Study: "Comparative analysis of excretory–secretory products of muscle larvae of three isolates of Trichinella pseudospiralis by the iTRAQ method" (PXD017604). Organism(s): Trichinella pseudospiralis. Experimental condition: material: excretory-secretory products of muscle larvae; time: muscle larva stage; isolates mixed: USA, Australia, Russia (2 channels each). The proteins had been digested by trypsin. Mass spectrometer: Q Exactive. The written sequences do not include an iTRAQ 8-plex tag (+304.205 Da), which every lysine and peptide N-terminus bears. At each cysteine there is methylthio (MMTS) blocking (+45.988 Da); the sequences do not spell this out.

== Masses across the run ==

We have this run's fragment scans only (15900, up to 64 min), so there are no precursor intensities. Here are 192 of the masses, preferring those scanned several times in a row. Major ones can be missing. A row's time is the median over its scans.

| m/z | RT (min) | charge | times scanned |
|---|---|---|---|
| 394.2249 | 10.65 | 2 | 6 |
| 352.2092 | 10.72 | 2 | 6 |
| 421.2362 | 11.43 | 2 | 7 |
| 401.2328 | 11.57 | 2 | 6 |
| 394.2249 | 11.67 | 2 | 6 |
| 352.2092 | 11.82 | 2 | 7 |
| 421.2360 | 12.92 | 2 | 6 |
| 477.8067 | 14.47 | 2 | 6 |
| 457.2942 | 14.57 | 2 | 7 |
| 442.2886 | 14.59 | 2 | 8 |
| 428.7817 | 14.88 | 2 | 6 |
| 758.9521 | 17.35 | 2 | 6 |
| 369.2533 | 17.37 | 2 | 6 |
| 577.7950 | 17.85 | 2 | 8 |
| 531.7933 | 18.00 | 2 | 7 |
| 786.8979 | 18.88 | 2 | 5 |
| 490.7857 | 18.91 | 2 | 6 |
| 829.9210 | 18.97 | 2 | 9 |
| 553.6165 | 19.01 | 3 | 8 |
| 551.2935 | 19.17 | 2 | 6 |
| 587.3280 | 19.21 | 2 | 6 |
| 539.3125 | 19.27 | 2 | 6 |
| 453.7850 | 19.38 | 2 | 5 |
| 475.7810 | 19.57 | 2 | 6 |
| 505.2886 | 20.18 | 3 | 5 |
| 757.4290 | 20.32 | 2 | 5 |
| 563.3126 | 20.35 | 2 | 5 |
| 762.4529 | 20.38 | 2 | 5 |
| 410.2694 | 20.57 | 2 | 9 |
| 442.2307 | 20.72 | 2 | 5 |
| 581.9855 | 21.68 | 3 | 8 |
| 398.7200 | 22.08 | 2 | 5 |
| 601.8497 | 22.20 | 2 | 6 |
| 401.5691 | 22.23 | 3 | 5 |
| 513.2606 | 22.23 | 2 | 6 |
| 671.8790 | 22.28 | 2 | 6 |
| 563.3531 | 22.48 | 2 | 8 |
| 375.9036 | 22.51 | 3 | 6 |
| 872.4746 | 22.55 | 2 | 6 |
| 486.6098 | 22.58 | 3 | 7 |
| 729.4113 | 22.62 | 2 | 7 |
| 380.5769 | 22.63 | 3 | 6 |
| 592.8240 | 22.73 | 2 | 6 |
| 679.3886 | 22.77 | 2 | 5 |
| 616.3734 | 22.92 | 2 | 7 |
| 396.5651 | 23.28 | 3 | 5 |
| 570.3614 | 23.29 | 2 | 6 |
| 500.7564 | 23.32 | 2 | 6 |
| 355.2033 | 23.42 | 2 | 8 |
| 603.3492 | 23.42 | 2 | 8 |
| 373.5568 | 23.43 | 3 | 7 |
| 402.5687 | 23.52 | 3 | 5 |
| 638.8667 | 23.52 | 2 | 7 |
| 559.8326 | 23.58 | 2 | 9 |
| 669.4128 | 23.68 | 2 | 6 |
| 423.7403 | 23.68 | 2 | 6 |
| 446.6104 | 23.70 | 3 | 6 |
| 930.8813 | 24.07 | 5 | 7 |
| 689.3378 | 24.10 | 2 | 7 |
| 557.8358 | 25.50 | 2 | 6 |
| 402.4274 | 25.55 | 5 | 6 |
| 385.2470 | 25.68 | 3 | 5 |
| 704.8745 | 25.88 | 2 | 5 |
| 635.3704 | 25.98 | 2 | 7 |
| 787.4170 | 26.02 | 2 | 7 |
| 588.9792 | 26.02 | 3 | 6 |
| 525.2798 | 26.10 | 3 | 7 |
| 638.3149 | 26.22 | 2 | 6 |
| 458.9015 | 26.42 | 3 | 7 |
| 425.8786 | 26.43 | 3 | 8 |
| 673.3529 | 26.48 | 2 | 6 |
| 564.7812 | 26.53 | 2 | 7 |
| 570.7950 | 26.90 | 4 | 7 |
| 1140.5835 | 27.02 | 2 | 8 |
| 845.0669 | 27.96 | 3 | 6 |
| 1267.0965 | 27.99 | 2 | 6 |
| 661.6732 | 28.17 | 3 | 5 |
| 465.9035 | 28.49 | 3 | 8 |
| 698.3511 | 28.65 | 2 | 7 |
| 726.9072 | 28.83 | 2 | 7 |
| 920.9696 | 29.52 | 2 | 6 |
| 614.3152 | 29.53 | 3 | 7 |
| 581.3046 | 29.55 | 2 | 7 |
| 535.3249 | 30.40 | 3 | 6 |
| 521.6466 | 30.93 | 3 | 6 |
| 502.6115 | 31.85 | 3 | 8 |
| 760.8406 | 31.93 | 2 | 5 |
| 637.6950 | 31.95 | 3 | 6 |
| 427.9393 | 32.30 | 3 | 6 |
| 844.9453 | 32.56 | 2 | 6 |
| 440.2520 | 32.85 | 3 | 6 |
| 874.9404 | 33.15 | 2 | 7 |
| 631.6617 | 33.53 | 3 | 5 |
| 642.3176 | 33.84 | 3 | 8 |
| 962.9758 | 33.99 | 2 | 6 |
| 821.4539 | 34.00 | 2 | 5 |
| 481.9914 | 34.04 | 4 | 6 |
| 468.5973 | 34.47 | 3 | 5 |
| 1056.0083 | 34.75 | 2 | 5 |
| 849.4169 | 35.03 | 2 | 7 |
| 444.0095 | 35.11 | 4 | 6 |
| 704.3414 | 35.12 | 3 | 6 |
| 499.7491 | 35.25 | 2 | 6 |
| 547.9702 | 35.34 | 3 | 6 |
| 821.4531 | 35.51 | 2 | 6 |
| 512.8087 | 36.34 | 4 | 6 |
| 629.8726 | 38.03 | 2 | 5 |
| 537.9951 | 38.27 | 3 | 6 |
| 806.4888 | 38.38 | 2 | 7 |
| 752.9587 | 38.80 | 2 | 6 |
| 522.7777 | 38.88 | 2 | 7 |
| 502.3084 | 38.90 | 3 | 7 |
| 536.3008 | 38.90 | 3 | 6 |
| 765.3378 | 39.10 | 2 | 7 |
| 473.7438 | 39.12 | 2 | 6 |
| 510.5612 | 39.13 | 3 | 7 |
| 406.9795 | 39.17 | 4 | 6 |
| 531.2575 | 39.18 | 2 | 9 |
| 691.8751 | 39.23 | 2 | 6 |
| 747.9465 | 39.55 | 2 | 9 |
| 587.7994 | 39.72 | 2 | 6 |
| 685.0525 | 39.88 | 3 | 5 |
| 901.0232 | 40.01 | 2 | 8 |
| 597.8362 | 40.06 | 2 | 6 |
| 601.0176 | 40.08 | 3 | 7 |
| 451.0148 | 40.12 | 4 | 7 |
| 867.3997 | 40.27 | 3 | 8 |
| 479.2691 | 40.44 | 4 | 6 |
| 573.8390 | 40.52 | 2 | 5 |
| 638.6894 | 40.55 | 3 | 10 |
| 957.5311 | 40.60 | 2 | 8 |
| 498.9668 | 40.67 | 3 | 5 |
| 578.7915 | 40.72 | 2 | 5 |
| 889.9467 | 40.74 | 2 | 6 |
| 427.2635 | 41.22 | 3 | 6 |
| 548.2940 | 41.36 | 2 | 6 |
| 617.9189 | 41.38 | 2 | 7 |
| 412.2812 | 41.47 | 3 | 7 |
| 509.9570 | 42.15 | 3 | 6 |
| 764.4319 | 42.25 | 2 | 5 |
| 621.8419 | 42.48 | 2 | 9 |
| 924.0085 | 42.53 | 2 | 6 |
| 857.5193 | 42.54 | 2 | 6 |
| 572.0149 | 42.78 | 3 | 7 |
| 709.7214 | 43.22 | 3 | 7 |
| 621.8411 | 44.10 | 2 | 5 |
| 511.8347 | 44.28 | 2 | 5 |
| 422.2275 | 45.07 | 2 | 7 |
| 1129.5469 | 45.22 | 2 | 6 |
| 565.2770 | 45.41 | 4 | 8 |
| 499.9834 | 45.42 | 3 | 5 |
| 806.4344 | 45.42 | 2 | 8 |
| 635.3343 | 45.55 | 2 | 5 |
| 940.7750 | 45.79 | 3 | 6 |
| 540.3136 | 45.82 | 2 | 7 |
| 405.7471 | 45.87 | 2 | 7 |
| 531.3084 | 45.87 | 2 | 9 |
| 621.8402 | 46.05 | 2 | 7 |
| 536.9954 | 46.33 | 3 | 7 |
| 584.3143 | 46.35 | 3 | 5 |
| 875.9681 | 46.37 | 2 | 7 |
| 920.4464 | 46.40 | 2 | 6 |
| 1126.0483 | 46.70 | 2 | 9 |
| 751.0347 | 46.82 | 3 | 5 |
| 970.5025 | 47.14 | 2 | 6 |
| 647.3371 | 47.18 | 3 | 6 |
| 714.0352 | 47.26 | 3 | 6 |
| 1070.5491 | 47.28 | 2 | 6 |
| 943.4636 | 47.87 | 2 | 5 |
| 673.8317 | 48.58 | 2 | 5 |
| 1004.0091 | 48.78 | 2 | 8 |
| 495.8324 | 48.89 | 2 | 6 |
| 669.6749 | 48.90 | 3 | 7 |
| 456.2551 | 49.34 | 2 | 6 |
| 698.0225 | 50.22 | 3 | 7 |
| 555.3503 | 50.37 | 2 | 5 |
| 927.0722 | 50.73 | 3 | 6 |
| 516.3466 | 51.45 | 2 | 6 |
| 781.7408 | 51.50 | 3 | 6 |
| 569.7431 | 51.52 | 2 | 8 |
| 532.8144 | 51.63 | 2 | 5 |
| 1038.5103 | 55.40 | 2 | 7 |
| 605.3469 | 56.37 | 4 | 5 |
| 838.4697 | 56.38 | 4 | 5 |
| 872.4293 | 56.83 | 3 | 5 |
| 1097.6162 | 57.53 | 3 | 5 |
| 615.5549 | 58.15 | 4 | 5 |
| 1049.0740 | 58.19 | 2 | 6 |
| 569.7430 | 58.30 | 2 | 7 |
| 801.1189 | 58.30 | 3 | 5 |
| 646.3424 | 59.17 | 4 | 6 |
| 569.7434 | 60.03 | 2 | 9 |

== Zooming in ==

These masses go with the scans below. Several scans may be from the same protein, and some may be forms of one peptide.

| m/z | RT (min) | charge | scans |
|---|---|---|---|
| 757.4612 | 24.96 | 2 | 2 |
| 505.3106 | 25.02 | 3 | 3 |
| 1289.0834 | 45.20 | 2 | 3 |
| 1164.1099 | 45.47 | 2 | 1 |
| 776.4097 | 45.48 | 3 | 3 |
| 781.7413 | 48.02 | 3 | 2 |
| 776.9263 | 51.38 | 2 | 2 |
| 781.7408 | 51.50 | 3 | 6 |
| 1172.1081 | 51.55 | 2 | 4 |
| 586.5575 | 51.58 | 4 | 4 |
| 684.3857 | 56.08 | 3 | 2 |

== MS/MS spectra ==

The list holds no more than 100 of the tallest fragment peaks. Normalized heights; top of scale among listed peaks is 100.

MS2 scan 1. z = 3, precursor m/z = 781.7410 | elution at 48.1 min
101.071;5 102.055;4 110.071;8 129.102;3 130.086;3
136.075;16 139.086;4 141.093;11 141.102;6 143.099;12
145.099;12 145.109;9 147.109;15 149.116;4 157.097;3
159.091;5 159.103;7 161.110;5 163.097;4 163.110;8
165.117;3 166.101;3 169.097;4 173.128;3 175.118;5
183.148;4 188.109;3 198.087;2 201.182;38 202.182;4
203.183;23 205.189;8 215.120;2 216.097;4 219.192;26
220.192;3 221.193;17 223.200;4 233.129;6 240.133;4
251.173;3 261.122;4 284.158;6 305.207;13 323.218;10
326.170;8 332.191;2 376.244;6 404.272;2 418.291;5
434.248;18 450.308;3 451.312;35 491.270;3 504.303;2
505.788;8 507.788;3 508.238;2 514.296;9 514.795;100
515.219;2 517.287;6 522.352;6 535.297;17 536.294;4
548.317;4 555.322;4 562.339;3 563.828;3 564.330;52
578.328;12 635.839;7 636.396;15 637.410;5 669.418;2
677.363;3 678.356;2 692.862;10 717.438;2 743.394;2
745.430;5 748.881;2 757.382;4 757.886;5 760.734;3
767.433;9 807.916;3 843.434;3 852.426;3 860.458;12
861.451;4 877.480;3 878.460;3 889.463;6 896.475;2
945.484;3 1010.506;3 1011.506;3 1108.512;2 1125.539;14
Peptide candidates:
1) ETPLDM(ox)IVNNEMGQK | 99%
Protein: Uncharacterized protein (T4A_10902, A0A0V1E6D1)
Marked peaks:
- immonium Q, 101.071
- immonium E, 102.055
- intact tag, 305.207
- b1, 434.248
- y1, 451.312
- b2-H2O, 517.287
- b2, 535.297
- y2-NH3, 562.339
- y3, 636.396
- a4, 717.438
- b4, 745.430
- y4, 767.433
- b5, 860.458
- y5-H2O, 878.460
- y5, 896.475
- y6, 1010.506
- y6 M+1, 1011.506

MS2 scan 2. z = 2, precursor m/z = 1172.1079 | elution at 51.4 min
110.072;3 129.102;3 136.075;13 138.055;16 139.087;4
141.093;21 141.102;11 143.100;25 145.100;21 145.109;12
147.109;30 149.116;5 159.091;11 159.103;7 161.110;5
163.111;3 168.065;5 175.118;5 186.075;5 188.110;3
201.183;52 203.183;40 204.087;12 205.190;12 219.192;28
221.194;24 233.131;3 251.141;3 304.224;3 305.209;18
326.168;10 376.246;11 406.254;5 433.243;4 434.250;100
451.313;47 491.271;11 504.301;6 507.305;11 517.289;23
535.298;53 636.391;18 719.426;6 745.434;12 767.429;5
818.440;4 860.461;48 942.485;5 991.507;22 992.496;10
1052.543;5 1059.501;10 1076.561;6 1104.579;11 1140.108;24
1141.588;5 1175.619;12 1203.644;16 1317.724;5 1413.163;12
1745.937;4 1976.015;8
Same neutral mass as scan 1, at another charge, but 3 min later. A modification may sit on another residue here, which would move the fragments between the two sites. Recurring here: scan 1's b1, b2, b4, b5, y1 and y3.
Peptide candidates:
1) ETPLDMIVNNEM(ox)GQK | 99%
Protein: Uncharacterized protein (T4A_10902, A0A0V1E6D1)
Marked peaks:
- intact tag, 305.209
- internal PLD, 326.168
- a1, 406.254
- b1, 434.250
- y1, 451.313
- a2, 507.305
- b2-H2O, 517.289
- b2, 535.298
- y3, 636.391
- y4-CH4SO, 719.426
- b4, 745.434
- b5, 860.461
- b6, 991.507
- b7, 1104.579
- y8-CH4SO, 1175.619
- b8, 1203.644

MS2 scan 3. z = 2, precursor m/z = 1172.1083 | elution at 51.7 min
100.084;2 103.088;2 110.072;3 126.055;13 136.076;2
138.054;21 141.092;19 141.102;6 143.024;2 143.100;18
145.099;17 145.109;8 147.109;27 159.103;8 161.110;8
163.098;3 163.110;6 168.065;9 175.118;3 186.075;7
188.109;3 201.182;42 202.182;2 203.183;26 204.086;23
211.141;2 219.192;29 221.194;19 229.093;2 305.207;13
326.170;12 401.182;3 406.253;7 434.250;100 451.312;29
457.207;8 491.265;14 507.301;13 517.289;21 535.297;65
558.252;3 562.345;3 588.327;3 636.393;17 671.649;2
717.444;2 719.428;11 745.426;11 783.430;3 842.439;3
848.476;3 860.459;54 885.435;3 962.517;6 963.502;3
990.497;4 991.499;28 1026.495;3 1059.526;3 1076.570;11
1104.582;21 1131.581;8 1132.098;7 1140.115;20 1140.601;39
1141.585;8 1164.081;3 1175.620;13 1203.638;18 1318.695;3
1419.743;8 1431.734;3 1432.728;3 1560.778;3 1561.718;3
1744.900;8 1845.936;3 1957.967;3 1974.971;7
The same precursor as scan 2 and at about the same time. Shared peaks include that scan's b2, b4, b5, b6, b7, b8, y1 and y3.
Peptide candidates:
1) ETPLDMIVNNEM(ox)GQK | 99%
Protein: Uncharacterized protein (T4A_10902, A0A0V1E6D1)
Marked peaks:
- internal PL, 211.141
- internal NN, 229.093
- internal PLD, 326.170
- a1, 406.253
- b1, 434.250
- y1, 451.312
- internal PLDM, 457.207
- a2, 507.301
- b2-H2O, 517.289
- b2, 535.297
- y2-NH3, 562.345
- y3, 636.393
- y4-CH4SO, 719.428
- b4, 745.426
- y4, 783.430
- b5-H2O, 842.439
- y5-CH4SO, 848.476
- b5, 860.459
- y6-CH4SO, 962.517
- a6, 963.502
- b6, 991.499
- b7, 1104.582
- y8-CH4SO, 1175.620
- b8, 1203.638
- y10-CH4SO, 1419.743
- b10, 1431.734
- b10 M+1, 1432.728
- b11, 1560.778
- y13-CH4SO, 1744.900

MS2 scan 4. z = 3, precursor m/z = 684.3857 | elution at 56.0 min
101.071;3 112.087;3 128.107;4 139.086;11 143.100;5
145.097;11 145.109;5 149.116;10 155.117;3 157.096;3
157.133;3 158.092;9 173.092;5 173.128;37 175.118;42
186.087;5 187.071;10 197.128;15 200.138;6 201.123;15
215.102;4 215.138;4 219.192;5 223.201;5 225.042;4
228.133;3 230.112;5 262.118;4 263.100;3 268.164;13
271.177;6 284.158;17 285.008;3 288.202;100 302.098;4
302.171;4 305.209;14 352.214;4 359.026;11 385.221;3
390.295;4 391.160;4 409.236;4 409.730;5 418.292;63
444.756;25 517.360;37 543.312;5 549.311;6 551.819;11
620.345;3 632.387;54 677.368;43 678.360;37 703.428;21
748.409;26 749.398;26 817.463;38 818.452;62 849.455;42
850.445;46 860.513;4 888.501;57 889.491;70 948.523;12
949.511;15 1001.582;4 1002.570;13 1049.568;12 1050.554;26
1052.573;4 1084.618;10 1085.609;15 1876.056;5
Peptide candidates: no reliable match

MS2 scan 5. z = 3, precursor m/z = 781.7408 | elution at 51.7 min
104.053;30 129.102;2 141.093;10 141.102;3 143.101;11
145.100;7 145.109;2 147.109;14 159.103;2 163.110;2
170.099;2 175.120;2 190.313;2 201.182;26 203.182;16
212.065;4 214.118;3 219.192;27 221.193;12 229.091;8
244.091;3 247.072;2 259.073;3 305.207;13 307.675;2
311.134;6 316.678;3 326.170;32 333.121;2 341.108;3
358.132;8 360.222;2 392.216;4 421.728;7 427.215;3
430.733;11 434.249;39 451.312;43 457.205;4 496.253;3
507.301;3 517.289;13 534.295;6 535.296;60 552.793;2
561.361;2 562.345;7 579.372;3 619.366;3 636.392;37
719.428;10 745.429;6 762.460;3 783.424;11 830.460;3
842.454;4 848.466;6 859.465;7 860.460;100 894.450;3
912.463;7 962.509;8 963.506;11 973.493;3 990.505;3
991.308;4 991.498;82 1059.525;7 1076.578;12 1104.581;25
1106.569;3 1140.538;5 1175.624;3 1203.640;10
Same precursor as scan 1, but 4 min later. A modification may sit on another residue here, which would move the fragments between the two sites. The peaks in common include that scan's b1, b2, b4, b5, y1 and y3.
Peptide candidates:
1) ETPLDMIVNNEM(ox)GQK | 99%
Protein: Uncharacterized protein (T4A_10902, A0A0V1E6D1)
Marked peaks:
- immonium M, 104.053
- internal NN, 229.091
- internal NE, 244.091
- internal DM, 247.072
- intact tag, 305.207
- internal PLD, 326.170
- internal M(ox)GQ, 333.121
- internal NNE, 358.132
- y4(2+), 392.216
- internal TPLD, 427.215
- b1, 434.249
- y1, 451.312
- internal PLDM, 457.205
- a2, 507.301
- b2-H2O, 517.289
- b2, 535.296
- y2-H2O, 561.361
- y2-NH3, 562.345
- y2, 579.372
- y3-NH3, 619.366
- y3, 636.392
- y4-CH4SO, 719.428
- b4, 745.429
- y4, 783.424
- b5-H2O, 842.454
- y5-CH4SO, 848.466
- b5, 860.460
- y5-H2O, 894.450
- y5, 912.463
- y6-CH4SO, 962.509
- a6, 963.506
- b6-H2O, 973.493
- b6, 991.498
- a7, 1076.578
- b7, 1104.581
- y7, 1140.538
- y8-CH4SO, 1175.624
- b8, 1203.640

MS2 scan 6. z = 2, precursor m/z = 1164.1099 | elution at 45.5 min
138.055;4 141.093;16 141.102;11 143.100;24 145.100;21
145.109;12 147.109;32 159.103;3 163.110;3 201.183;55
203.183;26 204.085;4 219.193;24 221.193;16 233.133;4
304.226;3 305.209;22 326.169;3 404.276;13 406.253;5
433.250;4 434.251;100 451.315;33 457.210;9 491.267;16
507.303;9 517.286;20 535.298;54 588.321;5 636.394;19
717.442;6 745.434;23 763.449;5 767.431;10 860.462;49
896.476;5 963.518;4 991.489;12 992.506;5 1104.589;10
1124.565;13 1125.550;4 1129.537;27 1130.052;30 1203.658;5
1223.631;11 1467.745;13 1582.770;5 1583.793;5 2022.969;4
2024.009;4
Relative to scan 5, the neutral mass is about 16.00 Da lighter. The peaks in common include that scan's b2, b4, b5, b6, b7, b8, y1 and y3. Moved by the same mass: scan 5's y4 to 767.431, y5 to 896.476, y7 to 1124.565.
Peptide candidates:
1) ETPLDMIVNNEMGQK | 99%
Protein: Uncharacterized protein (T4A_10902, A0A0V1E6D1)
Marked peaks:
- intact tag, 305.209
- internal PLD, 326.169
- a1, 406.253
- b1, 434.251
- y1, 451.315
- internal PLDM, 457.210
- a2, 507.303
- b2-H2O, 517.286
- b2, 535.298
- y3, 636.394
- a4, 717.442
- b4, 745.434
- y4, 767.431
- b5, 860.462
- y5, 896.476
- b6, 991.489
- y6-H2O, 992.506
- b7, 1104.589
- y7, 1124.565
- b8, 1203.658
- y8, 1223.631
- y10, 1467.745
- y11, 1582.770

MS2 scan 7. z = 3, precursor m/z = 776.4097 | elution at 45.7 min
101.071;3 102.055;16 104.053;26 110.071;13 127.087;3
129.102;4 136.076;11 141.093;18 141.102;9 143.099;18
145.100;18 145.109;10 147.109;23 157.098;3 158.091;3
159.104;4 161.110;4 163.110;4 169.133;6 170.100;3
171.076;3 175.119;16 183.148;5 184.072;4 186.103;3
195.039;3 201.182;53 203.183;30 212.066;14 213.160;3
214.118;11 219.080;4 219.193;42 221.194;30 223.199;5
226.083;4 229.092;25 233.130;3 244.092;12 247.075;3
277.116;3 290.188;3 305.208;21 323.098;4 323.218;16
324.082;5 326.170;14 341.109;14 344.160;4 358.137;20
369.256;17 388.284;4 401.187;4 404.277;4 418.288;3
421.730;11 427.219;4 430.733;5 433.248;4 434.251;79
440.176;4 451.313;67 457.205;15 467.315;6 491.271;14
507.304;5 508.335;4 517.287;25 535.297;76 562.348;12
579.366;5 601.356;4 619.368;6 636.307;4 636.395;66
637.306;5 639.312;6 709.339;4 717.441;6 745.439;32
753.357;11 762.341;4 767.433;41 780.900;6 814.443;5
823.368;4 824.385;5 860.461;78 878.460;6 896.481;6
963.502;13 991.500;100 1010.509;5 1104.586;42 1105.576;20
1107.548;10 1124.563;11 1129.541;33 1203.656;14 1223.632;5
The same neutral mass as scan 6, in a different charge state and at about the same time. Recurring here: that scan's b7, b8, y1, y3, y4, y5, y7 and y8.
Peptide candidates:
1) ETPLDMIVNNEMGQK | 99%
Protein: Uncharacterized protein (T4A_10902, A0A0V1E6D1)
Marked peaks:
- immonium Q, 101.071
- immonium E, 102.055
- immonium M, 104.053
- internal IV, 213.160
- internal VN, 214.118
- internal DM-CO, 219.080
- internal NE-H2O, 226.083
- internal NN, 229.092
- internal NE, 244.092
- internal DM, 247.075
- y2(2+), 290.188
- internal PLD, 326.170
- internal NNE, 358.137
- internal TPLD, 427.219
- b1, 434.251
- y1, 451.313
- internal PLDM, 457.205
- a2, 507.304
- b2-H2O, 517.287
- b2, 535.297
- y2-NH3, 562.348
- y2, 579.366
- y3-NH3, 619.368
- y3, 636.395
- a4, 717.441
- b4, 745.439
- y4, 767.433
- b5, 860.461
- y5-H2O, 878.460
- y5, 896.481
- a6, 963.502
- b6, 991.500
- y6, 1010.509
- b7, 1104.586
- y7-NH3, 1107.548
- y7, 1124.563
- b8, 1203.656
- y8, 1223.632

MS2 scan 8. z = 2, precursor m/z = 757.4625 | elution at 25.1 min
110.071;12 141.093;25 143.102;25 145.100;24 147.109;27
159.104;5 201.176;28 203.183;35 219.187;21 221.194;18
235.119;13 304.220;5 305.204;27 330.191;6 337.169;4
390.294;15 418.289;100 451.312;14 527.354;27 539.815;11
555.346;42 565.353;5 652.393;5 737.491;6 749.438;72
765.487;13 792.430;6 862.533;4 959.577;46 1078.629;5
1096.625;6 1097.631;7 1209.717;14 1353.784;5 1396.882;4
Peptide candidates:
1) LTVFPSNK | 80%
Protein: Uncharacterized protein (T4D_4765, A0A0V1FI59), if the peptide is right
Marked peaks:
- a1, 390.294
- b1, 418.289
- y1, 451.312
- y7-H2O(2+), 539.815
- y2, 565.353
- y3, 652.393
- y4, 749.438
- b4, 765.487
- b5, 862.533
- y7-H2O, 1078.629
- y7, 1096.625
- y7 M+1, 1097.631

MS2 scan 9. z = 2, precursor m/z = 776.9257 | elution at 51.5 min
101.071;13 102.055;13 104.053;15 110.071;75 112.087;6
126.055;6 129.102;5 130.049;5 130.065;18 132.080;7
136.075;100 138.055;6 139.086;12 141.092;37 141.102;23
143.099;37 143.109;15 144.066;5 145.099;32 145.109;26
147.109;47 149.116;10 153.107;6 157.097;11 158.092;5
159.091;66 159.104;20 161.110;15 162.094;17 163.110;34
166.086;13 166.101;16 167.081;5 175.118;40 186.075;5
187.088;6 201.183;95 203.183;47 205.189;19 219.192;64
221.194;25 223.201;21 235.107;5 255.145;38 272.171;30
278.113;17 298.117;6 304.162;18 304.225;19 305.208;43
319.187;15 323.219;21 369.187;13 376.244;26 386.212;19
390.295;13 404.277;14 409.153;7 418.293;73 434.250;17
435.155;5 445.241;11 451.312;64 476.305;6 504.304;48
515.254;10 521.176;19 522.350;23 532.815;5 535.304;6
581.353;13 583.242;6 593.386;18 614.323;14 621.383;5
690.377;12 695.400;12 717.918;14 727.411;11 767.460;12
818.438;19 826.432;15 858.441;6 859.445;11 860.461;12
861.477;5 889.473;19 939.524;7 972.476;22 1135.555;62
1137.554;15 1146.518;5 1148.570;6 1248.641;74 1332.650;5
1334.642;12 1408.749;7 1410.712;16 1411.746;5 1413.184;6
Peptide candidates:
1) IYNMIVENPR | 99%
Protein: Inorganic pyrophosphatase (Nurf-38, A0A0V1E0J7)
Marked peaks:
- immonium E, 102.055
- immonium M, 104.053
- immonium R-NH3, 112.087
- immonium Y, 136.075
- y1-NH3, 158.092
- y1, 175.118
- y2-NH3, 255.145
- y2, 272.171
- y3-NH3, 369.187
- y3, 386.212
- a1, 390.295
- internal YNM, 409.153
- b1, 418.293
- y4, 515.254
- b2, 581.353
- y5, 614.323
- b3, 695.400
- y6, 727.411
- b4, 826.432
- y7, 858.441
- b5, 939.524
- y8, 972.476
- y9, 1135.555

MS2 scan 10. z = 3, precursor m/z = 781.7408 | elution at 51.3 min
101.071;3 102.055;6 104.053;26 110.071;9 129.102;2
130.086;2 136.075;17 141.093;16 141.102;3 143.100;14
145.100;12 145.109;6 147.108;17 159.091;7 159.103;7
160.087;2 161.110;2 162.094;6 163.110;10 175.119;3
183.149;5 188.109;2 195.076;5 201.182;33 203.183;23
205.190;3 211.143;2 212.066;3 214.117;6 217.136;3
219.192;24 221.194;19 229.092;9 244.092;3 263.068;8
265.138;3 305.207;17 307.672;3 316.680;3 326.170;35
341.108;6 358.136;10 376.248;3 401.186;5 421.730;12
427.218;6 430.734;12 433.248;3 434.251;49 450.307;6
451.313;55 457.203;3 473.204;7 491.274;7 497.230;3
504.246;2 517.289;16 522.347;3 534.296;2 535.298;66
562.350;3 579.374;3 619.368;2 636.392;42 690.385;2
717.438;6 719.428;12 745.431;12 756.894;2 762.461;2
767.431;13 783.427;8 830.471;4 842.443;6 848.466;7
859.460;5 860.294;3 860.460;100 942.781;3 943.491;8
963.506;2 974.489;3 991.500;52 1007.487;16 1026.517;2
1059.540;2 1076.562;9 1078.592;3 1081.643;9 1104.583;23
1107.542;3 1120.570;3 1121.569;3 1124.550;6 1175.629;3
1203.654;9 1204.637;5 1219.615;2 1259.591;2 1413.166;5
Same precursor as scan 5 and at about the same time. A modification may sit on another residue here, which would move the fragments between the two sites. Recurring here: that scan's b1, b2, b4, b5, y1, y2 and y3.
Peptide candidates:
1) ETPLDM(ox)IVNNEMGQK | 60%
2) ETPLDMIVNNEM(ox)GQK | 35%
Localization is not certain.
Protein: Uncharacterized protein (T4A_10902, A0A0V1E6D1)
Marked peaks, taking the likeliest candidate:
- immonium Q, 101.071
- immonium E, 102.055
- immonium M, 104.053
- internal PLD, 326.170
- internal TPLD, 427.218
- b1, 434.251
- y1, 451.313
- internal PLDM(ox), 473.204
- b2-H2O, 517.289
- b2, 535.298
- y2-NH3, 562.350
- y2, 579.374
- y3-NH3, 619.368
- y3, 636.392
- a4, 717.438
- b4, 745.431
- y4, 767.431
- b5-H2O, 842.443
- b5, 860.460
- b6-CH4SO, 943.491
- b6, 1007.487
- b7, 1120.570
- b7 M+1, 1121.569
- y7, 1124.550

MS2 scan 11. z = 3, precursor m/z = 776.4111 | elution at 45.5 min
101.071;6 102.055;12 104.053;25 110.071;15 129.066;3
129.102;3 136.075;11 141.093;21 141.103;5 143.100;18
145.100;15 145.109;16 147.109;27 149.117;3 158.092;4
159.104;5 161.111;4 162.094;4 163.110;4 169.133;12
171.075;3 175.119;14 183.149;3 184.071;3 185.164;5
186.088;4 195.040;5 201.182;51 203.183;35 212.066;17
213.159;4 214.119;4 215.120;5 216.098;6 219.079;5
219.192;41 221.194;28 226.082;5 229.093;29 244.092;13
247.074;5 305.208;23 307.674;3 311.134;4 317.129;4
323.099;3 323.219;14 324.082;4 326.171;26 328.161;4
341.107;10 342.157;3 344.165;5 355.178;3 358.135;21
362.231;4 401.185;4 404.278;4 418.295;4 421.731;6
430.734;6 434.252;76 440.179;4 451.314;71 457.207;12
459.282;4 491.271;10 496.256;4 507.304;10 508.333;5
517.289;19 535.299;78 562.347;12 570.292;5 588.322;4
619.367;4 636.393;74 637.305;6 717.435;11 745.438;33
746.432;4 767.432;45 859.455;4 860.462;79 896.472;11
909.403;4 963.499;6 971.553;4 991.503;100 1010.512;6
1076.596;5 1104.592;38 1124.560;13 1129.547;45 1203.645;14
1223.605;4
Same precursor as scan 7 and at about the same time. Recurring here: that scan's b7, b8, y1, y3, y4, y5, y6 and y7.
Peptide candidates:
1) ETPLDMIVNNEMGQK | 99%
Protein: Uncharacterized protein (T4A_10902, A0A0V1E6D1)
Marked peaks:
- immonium Q, 101.071
- immonium E, 102.055
- immonium M, 104.053
- internal GQ-CO, 158.092
- internal IV-CO, 185.164
- internal GQ, 186.088
- internal IV, 213.159
- internal NE-CO, 216.098
- internal DM-CO, 219.079
- internal NE-H2O, 226.082
- internal NN, 229.093
- internal NE, 244.092
- internal DM, 247.074
- intact tag, 305.208
- internal PLD, 326.171
- internal VNN, 328.161
- internal NNE, 358.135
- b1, 434.252
- y1, 451.314
- internal PLDM, 457.207
- a2, 507.304
- b2-H2O, 517.289
- b2, 535.299
- y2-NH3, 562.347
- internal PLDMI, 570.292
- y3-NH3, 619.367
- y3, 636.393
- a4, 717.435
- b4, 745.438
- y4, 767.432
- b5, 860.462
- y5, 896.472
- a6, 963.499
- b6, 991.503
- y6, 1010.512
- b7, 1104.592
- y7, 1124.560
- b8, 1203.645

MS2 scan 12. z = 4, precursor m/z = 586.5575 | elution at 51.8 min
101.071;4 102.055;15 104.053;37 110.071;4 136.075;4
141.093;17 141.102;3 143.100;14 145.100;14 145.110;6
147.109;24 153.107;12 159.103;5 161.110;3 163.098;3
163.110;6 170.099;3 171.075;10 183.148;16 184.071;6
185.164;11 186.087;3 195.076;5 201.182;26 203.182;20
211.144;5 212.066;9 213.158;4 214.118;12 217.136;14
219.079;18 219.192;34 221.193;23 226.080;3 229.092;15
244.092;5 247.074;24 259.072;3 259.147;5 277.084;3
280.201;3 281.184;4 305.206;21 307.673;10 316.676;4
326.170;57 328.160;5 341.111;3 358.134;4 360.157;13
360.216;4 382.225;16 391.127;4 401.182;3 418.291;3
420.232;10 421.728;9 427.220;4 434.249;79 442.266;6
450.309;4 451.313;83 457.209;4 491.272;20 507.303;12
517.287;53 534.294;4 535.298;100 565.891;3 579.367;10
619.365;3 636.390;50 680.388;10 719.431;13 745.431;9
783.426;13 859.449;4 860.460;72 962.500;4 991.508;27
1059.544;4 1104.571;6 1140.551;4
Same neutral mass as scan 1, at another charge, but 4 min later. A modification may sit on another residue here, which would move the fragments between the two sites. The peaks in common include scan 1's b1, b2, b4, b5, y1 and y3.
Peptide candidates:
1) ETPLDMIVNNEM(ox)GQK | 99%
Protein: Uncharacterized protein (T4A_10902, A0A0V1E6D1)
Marked peaks:
- immonium Q, 101.071
- immonium E, 102.055
- immonium M, 104.053
- internal PL-CO, 183.148
- internal IV-CO, 185.164
- internal GQ, 186.087
- internal PL, 211.144
- internal IV, 213.158
- internal VN, 214.118
- internal DM-CO, 219.079
- internal NE-H2O, 226.080
- internal NN, 229.092
- internal NE, 244.092
- internal DM, 247.074
- internal EM(ox)-H2O, 259.072
- internal EM(ox), 277.084
- internal PLD, 326.170
- internal VNN, 328.160
- internal NNE, 358.134
- internal LDM, 360.157
- b1, 434.249
- y1, 451.313
- internal PLDM, 457.209
- a2, 507.303
- b2-H2O, 517.287
- b2, 535.298
- y2, 579.367
- y3-NH3, 619.365
- y3, 636.390
- y4-CH4SO, 719.431
- b4, 745.431
- y4, 783.426
- b5, 860.460
- b7, 1104.571
- y7, 1140.551

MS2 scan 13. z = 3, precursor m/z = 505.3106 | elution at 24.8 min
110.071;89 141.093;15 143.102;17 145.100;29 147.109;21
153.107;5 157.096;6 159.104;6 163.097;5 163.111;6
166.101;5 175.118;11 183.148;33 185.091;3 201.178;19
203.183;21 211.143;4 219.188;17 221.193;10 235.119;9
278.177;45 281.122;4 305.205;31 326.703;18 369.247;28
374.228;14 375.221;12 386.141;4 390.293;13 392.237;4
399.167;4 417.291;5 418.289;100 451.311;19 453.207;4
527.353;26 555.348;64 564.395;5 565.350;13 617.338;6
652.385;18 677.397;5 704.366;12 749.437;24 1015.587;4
Peptide candidates:
1) LTVFPSNK | 70%
Protein: Uncharacterized protein (T4D_4765, A0A0V1FI59), if the peptide is right
Marked peaks:
- y3(2+), 326.703
- y4(2+), 375.221
- a1, 390.293
- b1, 418.289
- y1, 451.311
- y2, 565.350
- y3, 652.385
- y4, 749.437

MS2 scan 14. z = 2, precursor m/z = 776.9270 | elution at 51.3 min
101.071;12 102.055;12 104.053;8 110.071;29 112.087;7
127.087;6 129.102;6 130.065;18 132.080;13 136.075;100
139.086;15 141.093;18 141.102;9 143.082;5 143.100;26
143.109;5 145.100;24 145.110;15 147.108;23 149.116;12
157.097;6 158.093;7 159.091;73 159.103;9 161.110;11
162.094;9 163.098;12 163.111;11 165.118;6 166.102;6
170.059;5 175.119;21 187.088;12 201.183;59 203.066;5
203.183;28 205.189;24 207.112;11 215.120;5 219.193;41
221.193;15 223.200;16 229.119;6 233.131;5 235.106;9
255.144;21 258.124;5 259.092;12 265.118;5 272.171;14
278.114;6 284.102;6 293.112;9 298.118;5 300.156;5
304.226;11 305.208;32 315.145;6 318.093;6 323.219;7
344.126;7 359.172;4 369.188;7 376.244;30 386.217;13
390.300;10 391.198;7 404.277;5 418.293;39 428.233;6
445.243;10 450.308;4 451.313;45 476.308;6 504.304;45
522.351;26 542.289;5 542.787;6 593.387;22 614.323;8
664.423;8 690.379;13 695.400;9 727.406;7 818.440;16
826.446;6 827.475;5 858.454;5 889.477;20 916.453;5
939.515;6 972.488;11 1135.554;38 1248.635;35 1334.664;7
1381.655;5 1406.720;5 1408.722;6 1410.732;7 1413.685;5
Same precursor as scan 9 and at about the same time. Shared peaks include scan 9's y1, y2, y3, y5, y6, y7, y8 and y9.
Peptide candidates:
1) IYNMIVENPR | 99%
Protein: Inorganic pyrophosphatase (Nurf-38, A0A0V1E0J7)
Marked peaks:
- immonium E, 102.055
- immonium M, 104.053
- immonium R-NH3, 112.087
- immonium Y, 136.075
- y1-NH3, 158.093
- y1, 175.119
- y2-NH3, 255.144
- y2, 272.171
- internal NMI, 359.172
- y3-NH3, 369.188
- y3, 386.217
- a1, 390.300
- b1, 418.293
- y5, 614.323
- b3, 695.400
- y6, 727.406
- b4, 826.446
- y7, 858.454
- b5, 939.515
- y8, 972.488
- y9, 1135.554

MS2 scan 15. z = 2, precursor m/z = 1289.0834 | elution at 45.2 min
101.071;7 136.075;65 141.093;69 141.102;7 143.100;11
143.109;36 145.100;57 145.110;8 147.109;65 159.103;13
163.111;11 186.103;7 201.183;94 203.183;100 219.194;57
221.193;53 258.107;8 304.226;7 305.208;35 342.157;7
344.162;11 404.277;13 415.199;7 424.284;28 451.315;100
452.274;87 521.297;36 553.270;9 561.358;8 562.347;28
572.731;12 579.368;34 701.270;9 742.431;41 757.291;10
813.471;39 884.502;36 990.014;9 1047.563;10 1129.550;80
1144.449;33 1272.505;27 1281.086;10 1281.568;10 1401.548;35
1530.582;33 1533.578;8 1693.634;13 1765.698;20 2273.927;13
Peptide candidates: not identified

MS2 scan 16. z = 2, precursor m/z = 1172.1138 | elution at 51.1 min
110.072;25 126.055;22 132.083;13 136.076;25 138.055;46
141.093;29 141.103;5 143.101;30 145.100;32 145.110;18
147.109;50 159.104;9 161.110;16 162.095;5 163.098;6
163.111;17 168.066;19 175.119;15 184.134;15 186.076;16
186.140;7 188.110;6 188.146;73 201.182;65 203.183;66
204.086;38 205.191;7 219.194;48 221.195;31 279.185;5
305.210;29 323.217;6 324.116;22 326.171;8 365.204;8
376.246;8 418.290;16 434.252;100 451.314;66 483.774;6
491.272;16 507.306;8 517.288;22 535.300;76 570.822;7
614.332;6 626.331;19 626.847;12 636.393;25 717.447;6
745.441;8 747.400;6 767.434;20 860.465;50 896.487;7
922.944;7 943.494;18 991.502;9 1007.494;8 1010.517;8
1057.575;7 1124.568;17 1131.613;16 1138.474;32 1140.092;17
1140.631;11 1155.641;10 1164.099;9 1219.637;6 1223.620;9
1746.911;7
Same precursor as scan 3. A modification may sit on another residue here, which would move the fragments between the two sites. Recurring here: scan 3's b1, b2, b4, b5, y1 and y3.
Peptide candidates:
1) ETPLDM(ox)IVNNEMGQK | 99%
Protein: Uncharacterized protein (T4A_10902, A0A0V1E6D1)
Marked peaks:
- intact tag, 305.210
- internal PLD, 326.171
- b1, 434.252
- y1, 451.314
- a2, 507.306
- b2-H2O, 517.288
- b2, 535.300
- y3, 636.393
- b4, 745.441
- y4, 767.434
- b5, 860.465
- b6-CH4SO, 943.494
- b6, 1007.494
- y6, 1010.517
- y7, 1124.568
- b8-CH4SO, 1155.641
- b8, 1219.637
- y8, 1223.620

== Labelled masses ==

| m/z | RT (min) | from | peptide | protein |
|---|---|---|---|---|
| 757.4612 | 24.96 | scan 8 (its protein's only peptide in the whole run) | LTVFPSNK (uncertain) | Uncharacterized protein (A0A0V1FI59), if the peptide is right (rests on one peptide) |
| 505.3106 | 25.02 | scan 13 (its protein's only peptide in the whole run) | LTVFPSNK (uncertain) | Uncharacterized protein (A0A0V1FI59), if the peptide is right (rests on one peptide) |
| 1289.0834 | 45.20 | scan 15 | unknown | - |
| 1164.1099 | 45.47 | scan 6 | ETPLDMIVNNEMGQK | Uncharacterized protein (A0A0V1E6D1) |
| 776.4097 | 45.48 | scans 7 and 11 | ETPLDMIVNNEMGQK | Uncharacterized protein (A0A0V1E6D1) |
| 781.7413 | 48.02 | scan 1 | ETPLDM(ox)IVNNEMGQK | Uncharacterized protein (A0A0V1E6D1) |
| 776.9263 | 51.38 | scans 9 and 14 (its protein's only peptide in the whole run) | IYNMIVENPR | Nurf-38 (rests on one peptide) |
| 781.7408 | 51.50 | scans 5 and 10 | ETPLDMIVNNEM(ox)GQK | Uncharacterized protein (A0A0V1E6D1) |
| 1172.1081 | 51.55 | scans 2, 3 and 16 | ETPLDMIVNNEM(ox)GQK | Uncharacterized protein (A0A0V1E6D1) |
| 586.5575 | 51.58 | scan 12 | ETPLDMIVNNEM(ox)GQK | Uncharacterized protein (A0A0V1E6D1) |
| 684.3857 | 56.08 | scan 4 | unknown | - |